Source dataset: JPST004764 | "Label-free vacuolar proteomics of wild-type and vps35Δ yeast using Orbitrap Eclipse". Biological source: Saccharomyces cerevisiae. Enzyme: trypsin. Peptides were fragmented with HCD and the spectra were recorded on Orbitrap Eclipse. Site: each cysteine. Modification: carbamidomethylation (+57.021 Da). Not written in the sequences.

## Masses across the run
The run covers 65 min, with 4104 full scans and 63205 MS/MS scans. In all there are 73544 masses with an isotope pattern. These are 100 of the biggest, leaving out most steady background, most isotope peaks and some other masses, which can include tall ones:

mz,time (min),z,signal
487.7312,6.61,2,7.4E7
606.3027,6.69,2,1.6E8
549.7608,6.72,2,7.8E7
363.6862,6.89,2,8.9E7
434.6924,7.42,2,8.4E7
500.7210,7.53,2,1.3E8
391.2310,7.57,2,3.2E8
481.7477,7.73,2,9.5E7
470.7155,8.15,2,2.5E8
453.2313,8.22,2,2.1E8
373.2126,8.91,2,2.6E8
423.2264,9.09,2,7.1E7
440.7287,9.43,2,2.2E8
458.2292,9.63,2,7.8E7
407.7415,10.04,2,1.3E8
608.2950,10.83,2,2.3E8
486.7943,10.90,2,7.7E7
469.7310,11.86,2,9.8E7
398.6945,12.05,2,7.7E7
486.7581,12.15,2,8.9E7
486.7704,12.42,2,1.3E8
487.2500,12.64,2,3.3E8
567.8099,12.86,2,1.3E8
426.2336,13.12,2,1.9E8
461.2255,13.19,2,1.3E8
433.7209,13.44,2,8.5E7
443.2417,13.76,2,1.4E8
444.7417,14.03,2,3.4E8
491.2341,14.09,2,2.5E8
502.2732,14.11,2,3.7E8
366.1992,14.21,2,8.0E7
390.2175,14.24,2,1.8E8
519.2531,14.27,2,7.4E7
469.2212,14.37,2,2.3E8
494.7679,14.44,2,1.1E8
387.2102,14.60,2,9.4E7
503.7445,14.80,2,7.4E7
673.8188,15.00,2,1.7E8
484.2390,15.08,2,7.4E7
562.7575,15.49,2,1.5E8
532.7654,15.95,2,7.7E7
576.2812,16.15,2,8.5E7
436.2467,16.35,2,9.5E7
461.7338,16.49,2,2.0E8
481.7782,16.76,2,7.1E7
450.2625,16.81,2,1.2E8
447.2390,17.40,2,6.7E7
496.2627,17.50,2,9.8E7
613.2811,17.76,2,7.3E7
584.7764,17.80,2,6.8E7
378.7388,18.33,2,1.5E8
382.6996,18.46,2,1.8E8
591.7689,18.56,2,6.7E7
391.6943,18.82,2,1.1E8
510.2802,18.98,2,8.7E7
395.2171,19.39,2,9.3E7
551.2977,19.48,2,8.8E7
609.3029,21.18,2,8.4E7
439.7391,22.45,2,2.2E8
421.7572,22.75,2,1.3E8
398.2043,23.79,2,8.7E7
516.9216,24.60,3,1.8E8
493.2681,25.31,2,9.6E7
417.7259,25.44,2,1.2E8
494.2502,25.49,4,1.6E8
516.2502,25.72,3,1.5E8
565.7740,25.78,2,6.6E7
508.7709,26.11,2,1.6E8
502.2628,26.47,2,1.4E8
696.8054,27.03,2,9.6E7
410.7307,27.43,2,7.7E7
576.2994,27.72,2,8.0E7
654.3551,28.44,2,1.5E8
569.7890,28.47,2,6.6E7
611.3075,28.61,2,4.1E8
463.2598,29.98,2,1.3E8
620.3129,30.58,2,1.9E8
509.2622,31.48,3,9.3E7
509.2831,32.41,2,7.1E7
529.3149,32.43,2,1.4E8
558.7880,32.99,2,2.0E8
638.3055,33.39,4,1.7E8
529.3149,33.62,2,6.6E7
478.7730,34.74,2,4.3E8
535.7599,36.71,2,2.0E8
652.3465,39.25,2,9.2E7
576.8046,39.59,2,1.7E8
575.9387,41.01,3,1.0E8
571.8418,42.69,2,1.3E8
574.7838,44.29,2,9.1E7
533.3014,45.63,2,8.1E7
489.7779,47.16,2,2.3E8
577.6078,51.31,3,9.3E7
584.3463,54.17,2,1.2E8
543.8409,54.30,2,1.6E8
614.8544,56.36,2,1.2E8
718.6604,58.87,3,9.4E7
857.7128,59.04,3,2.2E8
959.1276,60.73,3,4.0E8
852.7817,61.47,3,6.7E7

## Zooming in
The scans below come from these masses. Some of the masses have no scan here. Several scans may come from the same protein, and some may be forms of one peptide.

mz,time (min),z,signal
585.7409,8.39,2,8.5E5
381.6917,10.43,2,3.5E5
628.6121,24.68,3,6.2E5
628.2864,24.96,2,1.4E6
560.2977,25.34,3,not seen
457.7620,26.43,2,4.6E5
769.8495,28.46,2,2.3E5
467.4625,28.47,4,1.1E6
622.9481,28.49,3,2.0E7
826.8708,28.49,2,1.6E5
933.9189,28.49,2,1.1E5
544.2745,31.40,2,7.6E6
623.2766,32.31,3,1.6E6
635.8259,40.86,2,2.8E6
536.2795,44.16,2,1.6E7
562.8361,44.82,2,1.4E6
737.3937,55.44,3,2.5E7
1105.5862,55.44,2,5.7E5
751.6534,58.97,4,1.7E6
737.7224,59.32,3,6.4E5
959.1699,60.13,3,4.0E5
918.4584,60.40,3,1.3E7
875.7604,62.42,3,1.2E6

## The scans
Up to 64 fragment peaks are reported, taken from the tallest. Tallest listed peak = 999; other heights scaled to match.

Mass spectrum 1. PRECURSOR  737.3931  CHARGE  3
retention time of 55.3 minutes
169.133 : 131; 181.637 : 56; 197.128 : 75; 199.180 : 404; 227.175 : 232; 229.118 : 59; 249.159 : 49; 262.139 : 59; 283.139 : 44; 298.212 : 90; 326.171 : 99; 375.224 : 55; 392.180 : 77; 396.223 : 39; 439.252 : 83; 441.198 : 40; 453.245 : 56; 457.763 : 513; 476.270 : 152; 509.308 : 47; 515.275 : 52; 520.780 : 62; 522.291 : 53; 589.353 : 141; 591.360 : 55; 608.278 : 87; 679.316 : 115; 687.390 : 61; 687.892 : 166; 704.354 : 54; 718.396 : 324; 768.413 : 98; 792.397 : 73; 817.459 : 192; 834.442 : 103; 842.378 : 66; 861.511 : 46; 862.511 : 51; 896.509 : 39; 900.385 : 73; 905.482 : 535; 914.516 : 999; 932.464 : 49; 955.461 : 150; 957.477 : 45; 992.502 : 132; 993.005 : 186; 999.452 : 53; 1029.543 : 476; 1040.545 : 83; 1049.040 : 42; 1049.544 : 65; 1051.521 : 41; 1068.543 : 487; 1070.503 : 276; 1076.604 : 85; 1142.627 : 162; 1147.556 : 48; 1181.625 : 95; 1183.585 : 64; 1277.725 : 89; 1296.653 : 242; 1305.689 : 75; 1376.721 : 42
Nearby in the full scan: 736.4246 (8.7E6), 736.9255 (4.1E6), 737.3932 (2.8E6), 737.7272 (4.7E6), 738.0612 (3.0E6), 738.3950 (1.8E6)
Sequences that fit:
  ILAVGHNEAYLDPVELTLDK, probability 0.99
What each peak is:
169.133 int PV-CO
197.128 int PV
199.180 a2+
227.175 b2+
229.118 int LD
262.139 y2+
298.212 b3+
326.171 int LDP
375.224 y3+
392.180 int YLD
439.252 int PVEL
441.198 int DPVE
453.245 b9++
457.763 y8++
476.270 y4+
515.275 y9++
589.353 y5+
591.360 b6+
687.390 b7-H2O+
718.396 y6+
817.459 y7+
834.442 b8+
896.509 y8-H2O+
905.482 b9+
914.516 y8+
992.502 y18++
993.005 y18++ M+1
1029.543 y9+
1040.545 a10+
1049.040 y19++
1049.544 y19++ M+1
1051.521 b10-NH3+
1068.543 b10+
1142.627 y10+
1181.625 b11+
1296.653 b12+
1305.689 y11+
1376.721 y12+

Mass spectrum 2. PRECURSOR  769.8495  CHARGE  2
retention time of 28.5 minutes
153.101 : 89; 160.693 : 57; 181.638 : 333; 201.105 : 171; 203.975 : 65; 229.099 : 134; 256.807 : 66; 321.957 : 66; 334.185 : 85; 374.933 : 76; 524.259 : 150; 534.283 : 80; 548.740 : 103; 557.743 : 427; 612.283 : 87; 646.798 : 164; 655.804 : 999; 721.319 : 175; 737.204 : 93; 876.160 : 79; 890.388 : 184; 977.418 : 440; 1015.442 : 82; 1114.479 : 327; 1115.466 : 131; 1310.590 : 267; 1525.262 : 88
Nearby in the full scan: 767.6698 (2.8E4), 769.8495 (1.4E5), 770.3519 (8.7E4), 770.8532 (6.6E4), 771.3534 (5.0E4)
Sequences that fit:
  PMPVHSHNDYWR, probability 0.99
What each peak is:
201.105 a2+
229.099 b2+
334.185 int PVH
524.259 y3+
548.740 y8-H2O++
557.743 y8++
646.798 y10-H2O++
655.804 y10++
721.319 y11++
890.388 y6+
977.418 y7+
1015.442 b9+
1114.479 y8+
1310.590 y10+

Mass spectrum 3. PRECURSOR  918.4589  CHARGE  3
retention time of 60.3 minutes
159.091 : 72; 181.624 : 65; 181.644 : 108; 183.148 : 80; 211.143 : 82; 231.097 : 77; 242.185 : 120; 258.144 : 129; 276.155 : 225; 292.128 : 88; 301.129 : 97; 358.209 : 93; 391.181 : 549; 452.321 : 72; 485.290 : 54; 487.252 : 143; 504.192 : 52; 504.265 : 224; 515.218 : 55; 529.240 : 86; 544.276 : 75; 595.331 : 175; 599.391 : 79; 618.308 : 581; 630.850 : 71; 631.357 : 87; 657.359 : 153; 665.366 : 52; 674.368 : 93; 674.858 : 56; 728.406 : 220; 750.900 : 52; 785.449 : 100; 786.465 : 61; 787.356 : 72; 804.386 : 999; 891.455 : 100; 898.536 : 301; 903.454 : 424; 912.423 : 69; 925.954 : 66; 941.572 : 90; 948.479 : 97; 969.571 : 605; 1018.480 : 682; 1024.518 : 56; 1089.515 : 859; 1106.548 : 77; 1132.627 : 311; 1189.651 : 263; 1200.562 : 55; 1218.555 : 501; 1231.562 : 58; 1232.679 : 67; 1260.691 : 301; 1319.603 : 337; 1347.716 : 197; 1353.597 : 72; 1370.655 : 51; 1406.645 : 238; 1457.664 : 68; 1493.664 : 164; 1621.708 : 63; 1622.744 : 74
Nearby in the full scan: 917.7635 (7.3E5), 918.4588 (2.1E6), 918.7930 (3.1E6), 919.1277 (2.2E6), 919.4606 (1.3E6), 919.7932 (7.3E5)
Sequences that fit:
  KLPLFEGLAYGASSTEADVWNIDEK, probability 0.99
What each peak is:
159.091 immonium W
183.148 int LP-CO
211.143 int LP
231.097 int TE
242.185 b2+
258.144 y2-H2O+
276.155 y2+
292.128 int AYG
301.129 int WN
358.209 int PLF
391.181 y3+
452.321 b4+
485.290 b9++
487.252 int PLFE
504.265 y4+
529.240 int WNID
544.276 int PLFEG
595.331 b11++
599.391 b5+
618.308 y5+
630.850 b12++
631.357 b12++ M+1
657.359 int PLFEGL
665.366 b13-H2O++
674.368 b13++
785.449 b7+
787.356 y6-NH3+
804.386 y6+
898.536 b8+
903.454 y7+
925.954 b18++
941.572 a9+
969.571 b9+
1018.480 y8+
1089.515 y9+
1132.627 b10+
1189.651 b11+
1218.555 y10+
1260.691 b12+
1319.603 y11+
1347.716 b13+
1406.645 y12+
1493.664 y13+
1621.708 y15+

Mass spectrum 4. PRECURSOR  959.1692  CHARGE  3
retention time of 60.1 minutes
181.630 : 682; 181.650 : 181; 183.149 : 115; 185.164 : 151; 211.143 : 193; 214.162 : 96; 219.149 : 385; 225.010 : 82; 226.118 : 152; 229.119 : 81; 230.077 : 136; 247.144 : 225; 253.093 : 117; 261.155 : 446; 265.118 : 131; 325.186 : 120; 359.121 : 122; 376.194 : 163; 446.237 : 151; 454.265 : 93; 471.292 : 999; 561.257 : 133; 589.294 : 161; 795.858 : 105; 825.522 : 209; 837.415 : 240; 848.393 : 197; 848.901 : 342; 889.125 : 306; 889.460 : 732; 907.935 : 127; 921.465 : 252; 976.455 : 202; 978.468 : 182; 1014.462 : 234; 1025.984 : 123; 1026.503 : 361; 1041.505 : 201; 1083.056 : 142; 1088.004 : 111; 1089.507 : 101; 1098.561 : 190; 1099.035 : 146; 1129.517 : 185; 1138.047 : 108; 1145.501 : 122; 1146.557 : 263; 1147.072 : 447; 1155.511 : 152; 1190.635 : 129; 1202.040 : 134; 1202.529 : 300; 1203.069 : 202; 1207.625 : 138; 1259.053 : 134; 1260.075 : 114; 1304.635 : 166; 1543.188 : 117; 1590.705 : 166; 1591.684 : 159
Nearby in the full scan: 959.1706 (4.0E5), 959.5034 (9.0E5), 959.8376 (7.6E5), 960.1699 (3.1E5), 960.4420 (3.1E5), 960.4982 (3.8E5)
Sequences that fit:
  IPHDLNFLQESYEVEHVIQIPLNK, probability 0.90
What each peak is:
183.149 a2+
211.143 b2+
261.155 y2+
325.186 int PLN
454.265 y4-NH3+
471.292 y4+
825.522 y7+
837.415 b7+
889.125 y22+++
889.460 y22+++ M+1
907.935 b15++
976.455 b16++
1025.984 b17++
1138.047 b19-NH3++
1146.557 b19++
1207.625 b10+

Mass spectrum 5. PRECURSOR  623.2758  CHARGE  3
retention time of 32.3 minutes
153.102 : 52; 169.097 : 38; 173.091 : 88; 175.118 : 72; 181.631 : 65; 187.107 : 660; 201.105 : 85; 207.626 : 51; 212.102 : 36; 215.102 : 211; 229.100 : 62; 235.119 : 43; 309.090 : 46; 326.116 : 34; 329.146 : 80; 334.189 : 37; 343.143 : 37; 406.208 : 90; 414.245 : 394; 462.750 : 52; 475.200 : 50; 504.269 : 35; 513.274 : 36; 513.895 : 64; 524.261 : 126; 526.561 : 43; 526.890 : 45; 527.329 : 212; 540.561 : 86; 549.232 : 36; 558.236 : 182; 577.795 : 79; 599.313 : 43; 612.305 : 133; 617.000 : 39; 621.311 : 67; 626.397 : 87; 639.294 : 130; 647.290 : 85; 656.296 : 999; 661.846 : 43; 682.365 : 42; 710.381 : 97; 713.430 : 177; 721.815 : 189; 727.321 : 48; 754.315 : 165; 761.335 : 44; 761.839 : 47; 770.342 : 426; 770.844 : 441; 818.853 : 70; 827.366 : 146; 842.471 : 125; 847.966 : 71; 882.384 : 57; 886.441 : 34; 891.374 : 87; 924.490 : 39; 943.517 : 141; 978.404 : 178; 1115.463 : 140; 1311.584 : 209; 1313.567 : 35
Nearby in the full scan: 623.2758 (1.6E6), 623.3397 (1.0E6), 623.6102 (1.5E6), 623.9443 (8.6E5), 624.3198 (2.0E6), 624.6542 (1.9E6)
Sequences that fit:
  DVNPMPVHSHN[Deamidated]DYWR, probability 0.99
What each peak is:
175.118 y1+
187.107 a2+
201.105 int PM-CO
212.102 int NP
215.102 b2+
229.100 int PM
329.146 b3+
334.189 int PVH
343.143 int NPM
513.895 y12+++
524.261 y3+
549.232 y8-H2O++
558.236 y8++
639.294 y4+
647.290 y10-H2O++
656.296 y10++
721.815 y11++
754.315 y5+
761.335 y12-H2O++
761.839 y12-H2O++ M+1
770.342 y12++
770.844 y12++ M+1
818.853 y13-NH3++
827.366 y13++
891.374 y6+
978.404 y7+
1115.463 y8+
1311.584 y10+

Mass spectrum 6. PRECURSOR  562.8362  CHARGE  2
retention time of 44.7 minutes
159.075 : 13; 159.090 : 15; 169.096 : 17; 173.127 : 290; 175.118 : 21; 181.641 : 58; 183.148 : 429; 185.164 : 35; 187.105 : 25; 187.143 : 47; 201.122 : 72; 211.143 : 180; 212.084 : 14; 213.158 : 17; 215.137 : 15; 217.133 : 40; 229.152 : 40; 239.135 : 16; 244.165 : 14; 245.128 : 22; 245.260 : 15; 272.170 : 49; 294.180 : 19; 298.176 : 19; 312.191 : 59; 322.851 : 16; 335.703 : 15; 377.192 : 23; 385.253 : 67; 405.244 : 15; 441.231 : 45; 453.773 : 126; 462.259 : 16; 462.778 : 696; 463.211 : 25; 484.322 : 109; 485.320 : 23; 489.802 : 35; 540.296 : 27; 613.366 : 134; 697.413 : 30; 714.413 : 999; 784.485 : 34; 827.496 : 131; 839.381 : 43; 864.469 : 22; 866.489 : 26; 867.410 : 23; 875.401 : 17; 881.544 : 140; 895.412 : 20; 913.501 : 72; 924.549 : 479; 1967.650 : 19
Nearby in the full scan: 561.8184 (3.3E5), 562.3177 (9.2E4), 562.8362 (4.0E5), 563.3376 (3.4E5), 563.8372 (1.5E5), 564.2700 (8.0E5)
Sequences that fit:
  SIPITEVLPR, probability 0.99
What each peak is:
173.127 a2+
175.118 y1+
183.148 int IP-CO
185.164 int VL-CO
187.143 int IT-CO
201.122 b2+
211.143 int IP
213.158 int VL
215.137 int IT
272.170 y2+
294.180 int PIT-H2O
298.176 b3+
312.191 int PIT
385.253 y3+
405.244 y7-H2O++
441.231 int PITE
453.773 y8-H2O++
462.778 y8++
484.322 y4+
613.366 y5+
714.413 y6+
827.496 y7+
924.549 y8+

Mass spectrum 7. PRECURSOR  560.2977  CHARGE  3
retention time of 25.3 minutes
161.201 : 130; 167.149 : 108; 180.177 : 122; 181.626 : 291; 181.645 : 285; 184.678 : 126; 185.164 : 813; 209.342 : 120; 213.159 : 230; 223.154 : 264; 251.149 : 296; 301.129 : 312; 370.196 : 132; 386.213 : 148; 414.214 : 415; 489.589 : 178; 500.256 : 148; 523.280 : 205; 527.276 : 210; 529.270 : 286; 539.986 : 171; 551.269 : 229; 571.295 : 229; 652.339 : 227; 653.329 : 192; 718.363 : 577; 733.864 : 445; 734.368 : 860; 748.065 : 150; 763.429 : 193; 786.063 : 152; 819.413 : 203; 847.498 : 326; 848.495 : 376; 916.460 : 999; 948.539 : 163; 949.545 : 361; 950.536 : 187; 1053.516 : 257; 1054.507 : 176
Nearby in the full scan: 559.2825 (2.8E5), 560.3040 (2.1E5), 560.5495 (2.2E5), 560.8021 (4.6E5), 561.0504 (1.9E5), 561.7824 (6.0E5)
Sequences that fit:
  VIYHLHPTFANPNR, probability 0.99
What each peak is:
185.164 a2+
213.159 b2+
386.213 y3+
414.214 int IYH
500.256 y4+
527.276 y13+++
551.269 int YHLH
571.295 y5+
652.339 y11++
718.363 y6+
733.864 y12++
763.429 b6+
819.413 y7+
916.460 y8+
1053.516 y9+

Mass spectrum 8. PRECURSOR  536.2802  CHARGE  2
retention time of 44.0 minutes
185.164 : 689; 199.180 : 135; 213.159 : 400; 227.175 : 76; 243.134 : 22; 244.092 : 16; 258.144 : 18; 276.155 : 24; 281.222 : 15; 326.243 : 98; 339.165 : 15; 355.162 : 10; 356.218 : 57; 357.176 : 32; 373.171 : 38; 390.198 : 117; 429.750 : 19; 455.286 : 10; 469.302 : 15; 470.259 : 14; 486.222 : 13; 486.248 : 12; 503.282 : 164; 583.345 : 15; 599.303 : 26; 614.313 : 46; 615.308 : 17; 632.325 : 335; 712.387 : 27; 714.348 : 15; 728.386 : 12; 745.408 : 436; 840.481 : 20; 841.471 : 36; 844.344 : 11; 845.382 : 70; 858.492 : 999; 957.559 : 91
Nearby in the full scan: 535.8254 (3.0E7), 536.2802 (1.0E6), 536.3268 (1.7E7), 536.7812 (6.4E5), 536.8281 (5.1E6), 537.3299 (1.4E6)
Sequences that fit:
  LLMEQYFK, probability 0.90
What each peak is:
199.180 a2+
227.175 b2+
615.308 b5+
714.348 y5+
845.382 y6+

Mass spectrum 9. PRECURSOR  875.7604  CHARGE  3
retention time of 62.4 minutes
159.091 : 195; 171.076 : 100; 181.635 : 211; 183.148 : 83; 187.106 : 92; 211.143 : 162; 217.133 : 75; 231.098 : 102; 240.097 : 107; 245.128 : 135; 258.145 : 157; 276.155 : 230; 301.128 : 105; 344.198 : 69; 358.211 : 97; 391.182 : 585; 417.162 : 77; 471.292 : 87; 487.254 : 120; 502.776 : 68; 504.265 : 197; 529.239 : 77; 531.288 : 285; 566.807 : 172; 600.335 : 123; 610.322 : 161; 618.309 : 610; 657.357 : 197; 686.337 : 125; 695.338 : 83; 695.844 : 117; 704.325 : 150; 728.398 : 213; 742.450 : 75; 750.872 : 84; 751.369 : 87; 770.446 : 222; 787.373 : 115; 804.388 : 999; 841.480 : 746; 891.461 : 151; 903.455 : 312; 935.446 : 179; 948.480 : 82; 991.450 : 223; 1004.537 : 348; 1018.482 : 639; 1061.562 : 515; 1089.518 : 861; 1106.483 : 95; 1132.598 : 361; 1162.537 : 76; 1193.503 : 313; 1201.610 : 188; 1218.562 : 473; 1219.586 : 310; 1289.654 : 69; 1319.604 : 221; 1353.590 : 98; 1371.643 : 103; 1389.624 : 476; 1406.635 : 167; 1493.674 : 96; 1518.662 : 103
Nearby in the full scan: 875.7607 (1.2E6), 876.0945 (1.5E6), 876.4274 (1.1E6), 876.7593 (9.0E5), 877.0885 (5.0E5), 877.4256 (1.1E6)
Compared with scan 3, the neutral mass is about 128.10 Da lighter. Shared peaks include that scan's y6+, y7+, y8+, y9+, y10+, y11+, y12+ and y13+. Shifted by that mass: that scan's b5+ to 471.292 (b4+ here), b7+ to 657.357 (b6+ here), b8+ to 770.446 (b7+ here), b9+ to 841.480 (b8+ here), b10+ to 1004.537 (b9+ here).
Sequences that fit:
  LPLFEGLAYGASSTEADVWNIDEK, probability 0.98
What each peak is:
159.091 immonium W
183.148 a2+
211.143 b2+
231.098 int TE
258.145 y2-H2O+
276.155 y2+
301.128 int WN
358.211 int PLF
391.182 y3+
417.162 int TEAD
471.292 b4+
487.254 int PLFE
504.265 y4+
529.239 int WNID
600.335 b5+
618.309 y5+
657.357 b6+
742.450 a7+
770.446 b7+
804.388 y6+
841.480 b8+
903.455 y7+
1004.537 b9+
1018.482 y8+
1061.562 b10+
1089.518 y9+
1132.598 b11+
1201.610 b12-H2O+
1218.562 y10+
1319.604 y11+
1389.624 y12-NH3+
1406.635 y12+
1493.674 y13+

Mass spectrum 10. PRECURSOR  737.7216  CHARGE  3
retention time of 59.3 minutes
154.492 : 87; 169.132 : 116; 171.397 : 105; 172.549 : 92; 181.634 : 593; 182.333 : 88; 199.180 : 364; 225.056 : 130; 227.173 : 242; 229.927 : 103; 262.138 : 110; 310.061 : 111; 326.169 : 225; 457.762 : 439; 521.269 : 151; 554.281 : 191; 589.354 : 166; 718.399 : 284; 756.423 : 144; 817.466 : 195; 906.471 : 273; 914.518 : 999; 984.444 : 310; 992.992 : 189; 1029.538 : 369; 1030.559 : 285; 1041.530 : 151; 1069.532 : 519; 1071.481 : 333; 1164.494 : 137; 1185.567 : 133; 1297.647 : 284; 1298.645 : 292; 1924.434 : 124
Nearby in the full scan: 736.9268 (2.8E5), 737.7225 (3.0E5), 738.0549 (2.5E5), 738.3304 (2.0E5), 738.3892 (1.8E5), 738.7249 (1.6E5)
Against scan 1, this peptide measures about 0.99 Da heavier. Recurring here: scan 1's b2+, y2+, y5+, y6+, y7+, y8+, y8++ and y9+. Shifted by that mass, divided by the ion's charge: scan 1's b9+ to 906.471, b10+ to 1069.532, b12+ to 1297.647, y18++ to 992.992.
Sequences that fit:
  ILAVGHN[Deamidated]EAYLDPVELTLDK, probability 0.80
  anything else, probability 0.20
What each peak is:
199.180 a2+
227.173 b2+
262.138 y2+
326.169 int LDP
457.762 y8++
589.354 y5+
718.399 y6+
817.466 y7+
906.471 b9+
914.518 y8+
992.992 y18++
1029.538 y9+
1041.530 a10+
1069.532 b10+
1297.647 b12+
1298.645 b12+ M+1

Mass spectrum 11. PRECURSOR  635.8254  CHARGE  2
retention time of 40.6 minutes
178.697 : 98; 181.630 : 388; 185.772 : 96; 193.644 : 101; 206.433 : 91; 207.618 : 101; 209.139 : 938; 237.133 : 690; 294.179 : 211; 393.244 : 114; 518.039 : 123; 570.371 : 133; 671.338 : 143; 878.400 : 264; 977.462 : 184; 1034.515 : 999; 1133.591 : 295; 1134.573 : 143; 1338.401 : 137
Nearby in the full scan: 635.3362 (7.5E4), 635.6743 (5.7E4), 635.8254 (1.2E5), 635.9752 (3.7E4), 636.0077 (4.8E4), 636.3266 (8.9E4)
Sequences that fit:
  HVSLYYDVFK, probability 0.99
What each peak is:
209.139 a2+
237.133 b2+
294.179 y2+
393.244 y3+
671.338 y5+
878.400 b7+
977.462 b8+
1034.515 y8+
1133.591 y9+

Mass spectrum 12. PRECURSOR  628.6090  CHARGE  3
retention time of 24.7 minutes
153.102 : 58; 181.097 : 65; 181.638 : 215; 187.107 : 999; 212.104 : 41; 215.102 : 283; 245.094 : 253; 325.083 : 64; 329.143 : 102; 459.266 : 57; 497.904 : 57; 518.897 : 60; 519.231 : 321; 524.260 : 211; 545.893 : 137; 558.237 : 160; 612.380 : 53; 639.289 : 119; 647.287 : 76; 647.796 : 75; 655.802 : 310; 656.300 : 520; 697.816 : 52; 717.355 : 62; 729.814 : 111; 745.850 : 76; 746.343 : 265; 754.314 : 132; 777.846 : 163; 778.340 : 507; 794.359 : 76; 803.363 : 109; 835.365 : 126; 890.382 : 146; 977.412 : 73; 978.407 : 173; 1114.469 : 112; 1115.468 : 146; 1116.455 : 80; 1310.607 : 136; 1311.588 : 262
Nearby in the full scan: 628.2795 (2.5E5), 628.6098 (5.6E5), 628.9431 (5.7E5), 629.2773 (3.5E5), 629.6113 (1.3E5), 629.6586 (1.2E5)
Against scan 5, the neutral mass is about 16.00 Da heavier. Recurring here: scan 5's y3+, y4+, y5+, y7+, y8+, y8++, y10+ and y10++. Moved by the same mass, divided by the ion's charge: that scan's y11++ to 729.814, y12++ to 778.340, y12+++ to 519.231, y13++ to 835.365.
Sequences that fit:
  DVNPM[Oxidation]PVHSHN[Deamidated]DYWR, probability 0.98
What each peak is:
187.107 a2+
212.104 int NP
215.102 b2+
245.094 int PM[Oxidation]
329.143 b3+
519.231 y12+++
524.260 y3+
558.237 y8++
639.289 y4+
647.287 y10-H2O++
656.300 y10++
697.816 y11-CH4SO++
729.814 y11++
746.343 y12-CH4SO++
754.314 y5+
778.340 y12++
803.363 y13-CH4SO++
835.365 y13++
978.407 y7+
1115.468 y8+
1311.588 y10+

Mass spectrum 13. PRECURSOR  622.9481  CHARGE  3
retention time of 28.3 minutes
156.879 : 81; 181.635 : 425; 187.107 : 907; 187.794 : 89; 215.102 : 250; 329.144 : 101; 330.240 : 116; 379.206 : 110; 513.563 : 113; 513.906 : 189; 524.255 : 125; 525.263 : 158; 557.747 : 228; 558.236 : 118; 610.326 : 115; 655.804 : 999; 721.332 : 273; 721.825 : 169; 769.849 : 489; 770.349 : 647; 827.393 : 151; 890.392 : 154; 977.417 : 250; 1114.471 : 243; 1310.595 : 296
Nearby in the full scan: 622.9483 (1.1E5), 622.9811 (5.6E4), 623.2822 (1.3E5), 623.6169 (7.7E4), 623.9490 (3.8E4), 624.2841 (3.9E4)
Relative to scan 5, this peptide measures about 0.98 Da lighter. Recurring here: scan 5's b2+, b3+ and y3+. Shifted by that mass, divided by the ion's charge: scan 5's y6+ to 890.392, y7+ to 977.417, y8+ to 1114.471, y8++ to 557.747, y10+ to 1310.595.
Sequences that fit:
  DVNPMPVHSHNDYWR, probability 0.99
What each peak is:
187.107 a2+
215.102 b2+
329.144 b3+
524.255 y3+
557.747 y8++
655.804 y10++
721.332 y11++
769.849 y12++
770.349 y12++ M+1
890.392 y6+
977.417 y7+
1114.471 y8+
1310.595 y10+

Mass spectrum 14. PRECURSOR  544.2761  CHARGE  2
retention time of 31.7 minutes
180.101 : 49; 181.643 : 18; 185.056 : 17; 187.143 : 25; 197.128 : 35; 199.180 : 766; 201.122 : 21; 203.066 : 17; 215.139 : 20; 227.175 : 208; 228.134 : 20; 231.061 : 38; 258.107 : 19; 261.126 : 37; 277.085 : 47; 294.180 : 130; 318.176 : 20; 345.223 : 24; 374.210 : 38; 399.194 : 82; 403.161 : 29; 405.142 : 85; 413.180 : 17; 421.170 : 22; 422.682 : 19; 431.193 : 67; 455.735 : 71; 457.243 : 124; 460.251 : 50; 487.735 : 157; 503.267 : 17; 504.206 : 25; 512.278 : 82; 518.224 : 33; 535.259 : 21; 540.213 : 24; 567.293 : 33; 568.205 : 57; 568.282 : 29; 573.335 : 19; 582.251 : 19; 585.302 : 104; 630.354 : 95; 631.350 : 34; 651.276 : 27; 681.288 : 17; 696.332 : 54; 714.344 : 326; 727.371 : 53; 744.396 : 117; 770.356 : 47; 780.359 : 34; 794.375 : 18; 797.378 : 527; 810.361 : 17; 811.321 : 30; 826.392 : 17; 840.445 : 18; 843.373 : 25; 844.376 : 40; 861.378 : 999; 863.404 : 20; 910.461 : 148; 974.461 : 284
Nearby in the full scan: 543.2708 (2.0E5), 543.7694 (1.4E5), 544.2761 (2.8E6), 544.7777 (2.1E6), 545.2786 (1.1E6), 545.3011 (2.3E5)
Compared with scan 8, this peptide measures about 15.99 Da heavier. Shared peaks include that scan's b2+ and y5+. Shifted by that mass: that scan's y6+ to 861.378.
Sequences that fit:
  LLM[Oxidation]EQYFK, probability 0.99
What each peak is:
199.180 a2+
227.175 b2+
258.107 int EQ
261.126 int LM[Oxidation]
277.085 int M[Oxidation]E
294.180 y2+
374.210 b3+
399.194 y6-CH4SO++
403.161 int EQY-H2O
405.142 int M[Oxidation]EQ
421.170 int EQY
422.682 y6-NH3++
431.193 y6++
455.735 y7-CH4SO++
457.243 y3+
487.735 y7++
512.278 parent-CH4SO++
518.224 int LM[Oxidation]EQ
567.293 y4-H2O+
568.205 int M[Oxidation]EQY
585.302 y4+
696.332 y5-H2O+
714.344 y5+
794.375 b6+
797.378 y6-CH4SO+
843.373 y6-H2O+
861.378 y6+
910.461 y7-CH4SO+
974.461 y7+
Apparently also in the isolation window: DDLNGLDVAR/2 at m/z 544.27, with b2+ 231.061, y3+ 345.223, y4+ 460.251, y5+ 573.335, y6+ 630.354, y7+ 744.396

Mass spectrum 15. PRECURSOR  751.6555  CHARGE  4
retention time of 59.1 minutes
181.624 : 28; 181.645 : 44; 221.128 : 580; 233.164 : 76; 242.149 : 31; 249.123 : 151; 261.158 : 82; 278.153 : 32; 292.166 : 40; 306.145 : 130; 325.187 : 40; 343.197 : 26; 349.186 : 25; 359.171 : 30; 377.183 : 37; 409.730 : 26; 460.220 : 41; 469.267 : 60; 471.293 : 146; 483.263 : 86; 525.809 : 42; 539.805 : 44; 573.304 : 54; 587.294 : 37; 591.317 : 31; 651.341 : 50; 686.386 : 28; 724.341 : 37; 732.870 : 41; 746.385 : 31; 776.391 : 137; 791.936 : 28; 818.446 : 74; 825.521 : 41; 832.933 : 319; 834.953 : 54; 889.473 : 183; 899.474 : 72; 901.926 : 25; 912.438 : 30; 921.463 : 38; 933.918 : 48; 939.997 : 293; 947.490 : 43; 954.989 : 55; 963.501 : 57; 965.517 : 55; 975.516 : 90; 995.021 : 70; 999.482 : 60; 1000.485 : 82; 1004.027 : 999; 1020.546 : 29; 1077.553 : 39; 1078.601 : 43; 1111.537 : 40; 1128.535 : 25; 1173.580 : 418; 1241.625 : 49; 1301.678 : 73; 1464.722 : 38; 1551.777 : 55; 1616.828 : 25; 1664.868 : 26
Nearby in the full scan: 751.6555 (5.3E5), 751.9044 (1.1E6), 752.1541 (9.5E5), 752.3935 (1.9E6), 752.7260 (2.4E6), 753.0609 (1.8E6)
Compared with scan 4, the neutral mass is about 128.11 Da heavier. The peaks in common include scan 4's y2+, y4+ and y7+. Moved by the same mass: that scan's b7+ to 965.517 (b8+ here).
Sequences that fit:
  KIPHDLNFLQESYEVEHVIQIPLNK, probability 0.90
What each peak is:
261.158 y2+
409.730 b7++
471.293 y4+
483.263 b8++
539.805 b9++
591.317 b5+
818.446 b7+
825.521 y7+
834.953 y14++
899.474 y15++
921.463 y23+++
954.989 y16-NH3++
963.501 y16++
965.517 b8+
1078.601 b9+

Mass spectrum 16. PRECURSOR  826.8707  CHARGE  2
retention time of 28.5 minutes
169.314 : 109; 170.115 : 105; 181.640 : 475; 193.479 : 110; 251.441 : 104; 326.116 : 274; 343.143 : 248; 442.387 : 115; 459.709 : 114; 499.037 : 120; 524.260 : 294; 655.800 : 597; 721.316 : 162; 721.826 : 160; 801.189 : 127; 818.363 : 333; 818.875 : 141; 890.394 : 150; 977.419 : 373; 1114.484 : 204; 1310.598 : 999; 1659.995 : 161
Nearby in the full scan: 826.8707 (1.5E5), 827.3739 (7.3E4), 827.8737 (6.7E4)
Against scan 2, this peptide measures about 114.04 Da heavier. Recurring here: scan 2's y3+, y6+, y7+, y8+, y10+, y10++ and y11++. Shifted by that mass: that scan's b2+ to 343.143 (b3+ here).
Sequences that fit:
  NPMPVHSHNDYWR, probability 0.99
What each peak is:
326.116 b3-NH3+
343.143 b3+
524.260 y3+
655.800 y10++
721.316 y11++
818.363 parent-NH3++
890.394 y6+
977.419 y7+
1114.484 y8+
1310.598 y10+

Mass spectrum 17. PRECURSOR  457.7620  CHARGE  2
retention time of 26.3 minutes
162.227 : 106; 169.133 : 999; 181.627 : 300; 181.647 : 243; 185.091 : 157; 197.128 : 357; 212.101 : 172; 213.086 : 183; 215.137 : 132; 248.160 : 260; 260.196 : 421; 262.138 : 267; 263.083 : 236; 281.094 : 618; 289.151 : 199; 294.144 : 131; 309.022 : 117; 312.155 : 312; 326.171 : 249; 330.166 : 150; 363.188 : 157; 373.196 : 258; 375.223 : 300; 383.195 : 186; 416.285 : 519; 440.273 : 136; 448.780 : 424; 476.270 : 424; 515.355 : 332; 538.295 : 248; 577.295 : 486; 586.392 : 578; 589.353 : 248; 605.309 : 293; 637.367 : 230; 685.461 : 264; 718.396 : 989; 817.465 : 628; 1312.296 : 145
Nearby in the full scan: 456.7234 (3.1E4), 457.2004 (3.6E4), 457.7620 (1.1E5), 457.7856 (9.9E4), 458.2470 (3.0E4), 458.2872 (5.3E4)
Compared with scan 1, the neutral mass is about 1295.65 Da lighter. Shared peaks include scan 1's y2+, y3+, y4+, y5+, y6+ and y7+.
Sequences that fit:
  PVELTLDK, probability 0.99
What each peak is:
169.133 a2+
197.128 b2+
262.138 y2+
312.155 int TLD-H2O
326.171 b3+
330.166 int TLD
375.223 y3+
476.270 y4+
589.353 y5+
718.396 y6+
817.465 y7+

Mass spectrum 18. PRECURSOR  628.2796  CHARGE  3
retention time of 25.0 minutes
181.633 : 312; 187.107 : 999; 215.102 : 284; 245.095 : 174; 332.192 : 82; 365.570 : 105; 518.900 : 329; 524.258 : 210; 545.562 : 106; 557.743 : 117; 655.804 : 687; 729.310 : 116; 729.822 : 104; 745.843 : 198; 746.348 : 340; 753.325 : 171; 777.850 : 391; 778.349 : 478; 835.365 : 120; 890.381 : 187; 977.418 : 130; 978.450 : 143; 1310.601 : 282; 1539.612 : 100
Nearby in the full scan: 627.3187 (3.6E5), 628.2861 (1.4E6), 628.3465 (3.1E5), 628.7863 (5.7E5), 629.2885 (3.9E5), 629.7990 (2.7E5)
Relative to scan 12, this peptide measures about 0.99 Da lighter. Shared peaks include scan 12's b2+ and y3+. Moved by the same mass, divided by the ion's charge: scan 12's y5+ to 753.325, y7+ to 977.418, y8++ to 557.743, y10+ to 1310.601, y10++ to 655.804.
Sequences that fit:
  DVNPM[Oxidation]PVHSHNDYWR, probability 0.99
What each peak is:
187.107 a2+
215.102 b2+
245.095 int PM[Oxidation]
518.900 y12+++
524.258 y3+
557.743 y8++
655.804 y10++
729.310 y11++
745.843 y12-CH4SO++
746.348 y12-CH4SO++ M+1
753.325 y5+
777.850 y12++
778.349 y12++ M+1
890.381 y6+
977.418 y7+
1310.601 y10+

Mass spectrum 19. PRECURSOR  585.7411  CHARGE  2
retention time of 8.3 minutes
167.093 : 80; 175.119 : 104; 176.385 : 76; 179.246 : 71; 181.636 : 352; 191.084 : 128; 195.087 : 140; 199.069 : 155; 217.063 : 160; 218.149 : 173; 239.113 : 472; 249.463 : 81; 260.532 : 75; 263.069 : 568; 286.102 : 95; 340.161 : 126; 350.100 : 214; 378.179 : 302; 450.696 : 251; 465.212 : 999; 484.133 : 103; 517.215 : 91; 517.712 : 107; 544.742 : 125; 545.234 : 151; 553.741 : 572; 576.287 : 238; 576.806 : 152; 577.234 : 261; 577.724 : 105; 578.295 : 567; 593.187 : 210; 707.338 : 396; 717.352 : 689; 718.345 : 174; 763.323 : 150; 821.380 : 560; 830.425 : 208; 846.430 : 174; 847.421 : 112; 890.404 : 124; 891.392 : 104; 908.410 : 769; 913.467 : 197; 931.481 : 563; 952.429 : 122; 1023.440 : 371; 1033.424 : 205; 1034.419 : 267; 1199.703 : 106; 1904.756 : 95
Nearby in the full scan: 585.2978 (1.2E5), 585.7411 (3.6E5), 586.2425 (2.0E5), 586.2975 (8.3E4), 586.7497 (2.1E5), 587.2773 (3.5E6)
Sequences that fit:
  M[Oxidation]DSNEISCAK, probability 0.99
What each peak is:
199.069 b2-CH4SO+
218.149 y2+
263.069 b2+
286.102 b3-CH4SO+
350.100 b3+
378.179 y3+
465.212 y4+
553.741 parent-CH4SO++
578.295 y5+
593.187 b5+
707.338 y6+
821.380 y7+
890.404 y8-H2O+
891.392 y8-NH3+
908.410 y8+
1023.440 y9+

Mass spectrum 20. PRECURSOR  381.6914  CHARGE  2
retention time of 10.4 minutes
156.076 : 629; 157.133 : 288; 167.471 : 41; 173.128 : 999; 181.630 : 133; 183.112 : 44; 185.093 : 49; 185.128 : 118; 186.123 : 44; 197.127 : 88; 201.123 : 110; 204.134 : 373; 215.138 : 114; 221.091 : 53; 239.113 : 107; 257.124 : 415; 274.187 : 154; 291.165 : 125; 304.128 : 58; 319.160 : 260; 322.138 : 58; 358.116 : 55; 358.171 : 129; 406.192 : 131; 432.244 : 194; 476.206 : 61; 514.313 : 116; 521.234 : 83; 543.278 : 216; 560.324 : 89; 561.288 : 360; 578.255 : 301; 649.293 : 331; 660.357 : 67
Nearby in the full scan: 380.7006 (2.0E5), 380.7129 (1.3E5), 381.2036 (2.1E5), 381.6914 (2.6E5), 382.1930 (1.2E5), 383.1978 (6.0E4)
Sequences that fit:
  IAGYTTH, probability 0.99
What each peak is:
156.076 y1+
157.133 a2+
185.128 b2+
239.113 y2-H2O+
257.124 y2+
304.128 int GYT-H2O
322.138 int GYT
358.171 y3+
521.234 y4+
578.255 y5+
649.293 y6+

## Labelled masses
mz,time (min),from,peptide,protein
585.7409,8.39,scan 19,M[Oxidation]DSNEISCAK,AIM6
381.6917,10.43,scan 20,IAGYTTH,RPS17B (or a close relative)
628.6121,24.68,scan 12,DVNPM[Oxidation]PVHSHN[Deamidated]DYWR,AIM6
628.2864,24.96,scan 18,DVNPM[Oxidation]PVHSHNDYWR,AIM6
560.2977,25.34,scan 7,VIYHLHPTFANPNR,TAF14
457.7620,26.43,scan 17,PVELTLDK,AIM6
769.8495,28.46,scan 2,PMPVHSHNDYWR,AIM6
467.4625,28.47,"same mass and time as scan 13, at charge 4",DVNPMPVHSHNDYWR,AIM6
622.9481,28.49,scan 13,DVNPMPVHSHNDYWR,AIM6
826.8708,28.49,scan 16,NPMPVHSHNDYWR,AIM6
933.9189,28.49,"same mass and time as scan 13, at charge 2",DVNPMPVHSHNDYWR,AIM6
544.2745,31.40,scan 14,LLM[Oxidation]EQYFK,AIM6
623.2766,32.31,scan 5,DVNPMPVHSHN[Deamidated]DYWR,AIM6
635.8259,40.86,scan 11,HVSLYYDVFK,AIM6
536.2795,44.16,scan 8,LLMEQYFK,AIM6
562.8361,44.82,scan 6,SIPITEVLPR,YNR034W-A
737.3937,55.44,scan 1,ILAVGHNEAYLDPVELTLDK,AIM6
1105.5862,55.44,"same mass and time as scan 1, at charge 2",ILAVGHNEAYLDPVELTLDK,AIM6
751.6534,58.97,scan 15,KIPHDLNFLQESYEVEHVIQIPLNK,TAF14
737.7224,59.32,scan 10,ILAVGHN[Deamidated]EAYLDPVELTLDK (uncertain),"AIM6, if the peptide is right"
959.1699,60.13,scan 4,IPHDLNFLQESYEVEHVIQIPLNK,TAF14
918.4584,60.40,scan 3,KLPLFEGLAYGASSTEADVWNIDEK,AIM6
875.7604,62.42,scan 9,LPLFEGLAYGASSTEADVWNIDEK,AIM6

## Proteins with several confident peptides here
- Scans 1, 2, 3, 5, 8, 9, 11, 12, 13, 14, 16, 17, 18 and 19: 10 peptides of Altered inheritance of mitochondria protein 6 (AIM6, Q07716). These scans cover residues 77-86, 111-170, 222-229 and 327-336 of its 390 residues. Scan 10 may belong here too.
- Scans 4, 7 and 15: 3 peptides of Transcription initiation factor TFIID subunit 14 (TAF14, P35189). These scans cover residues 54-67 and 100-124 of its 244 residues.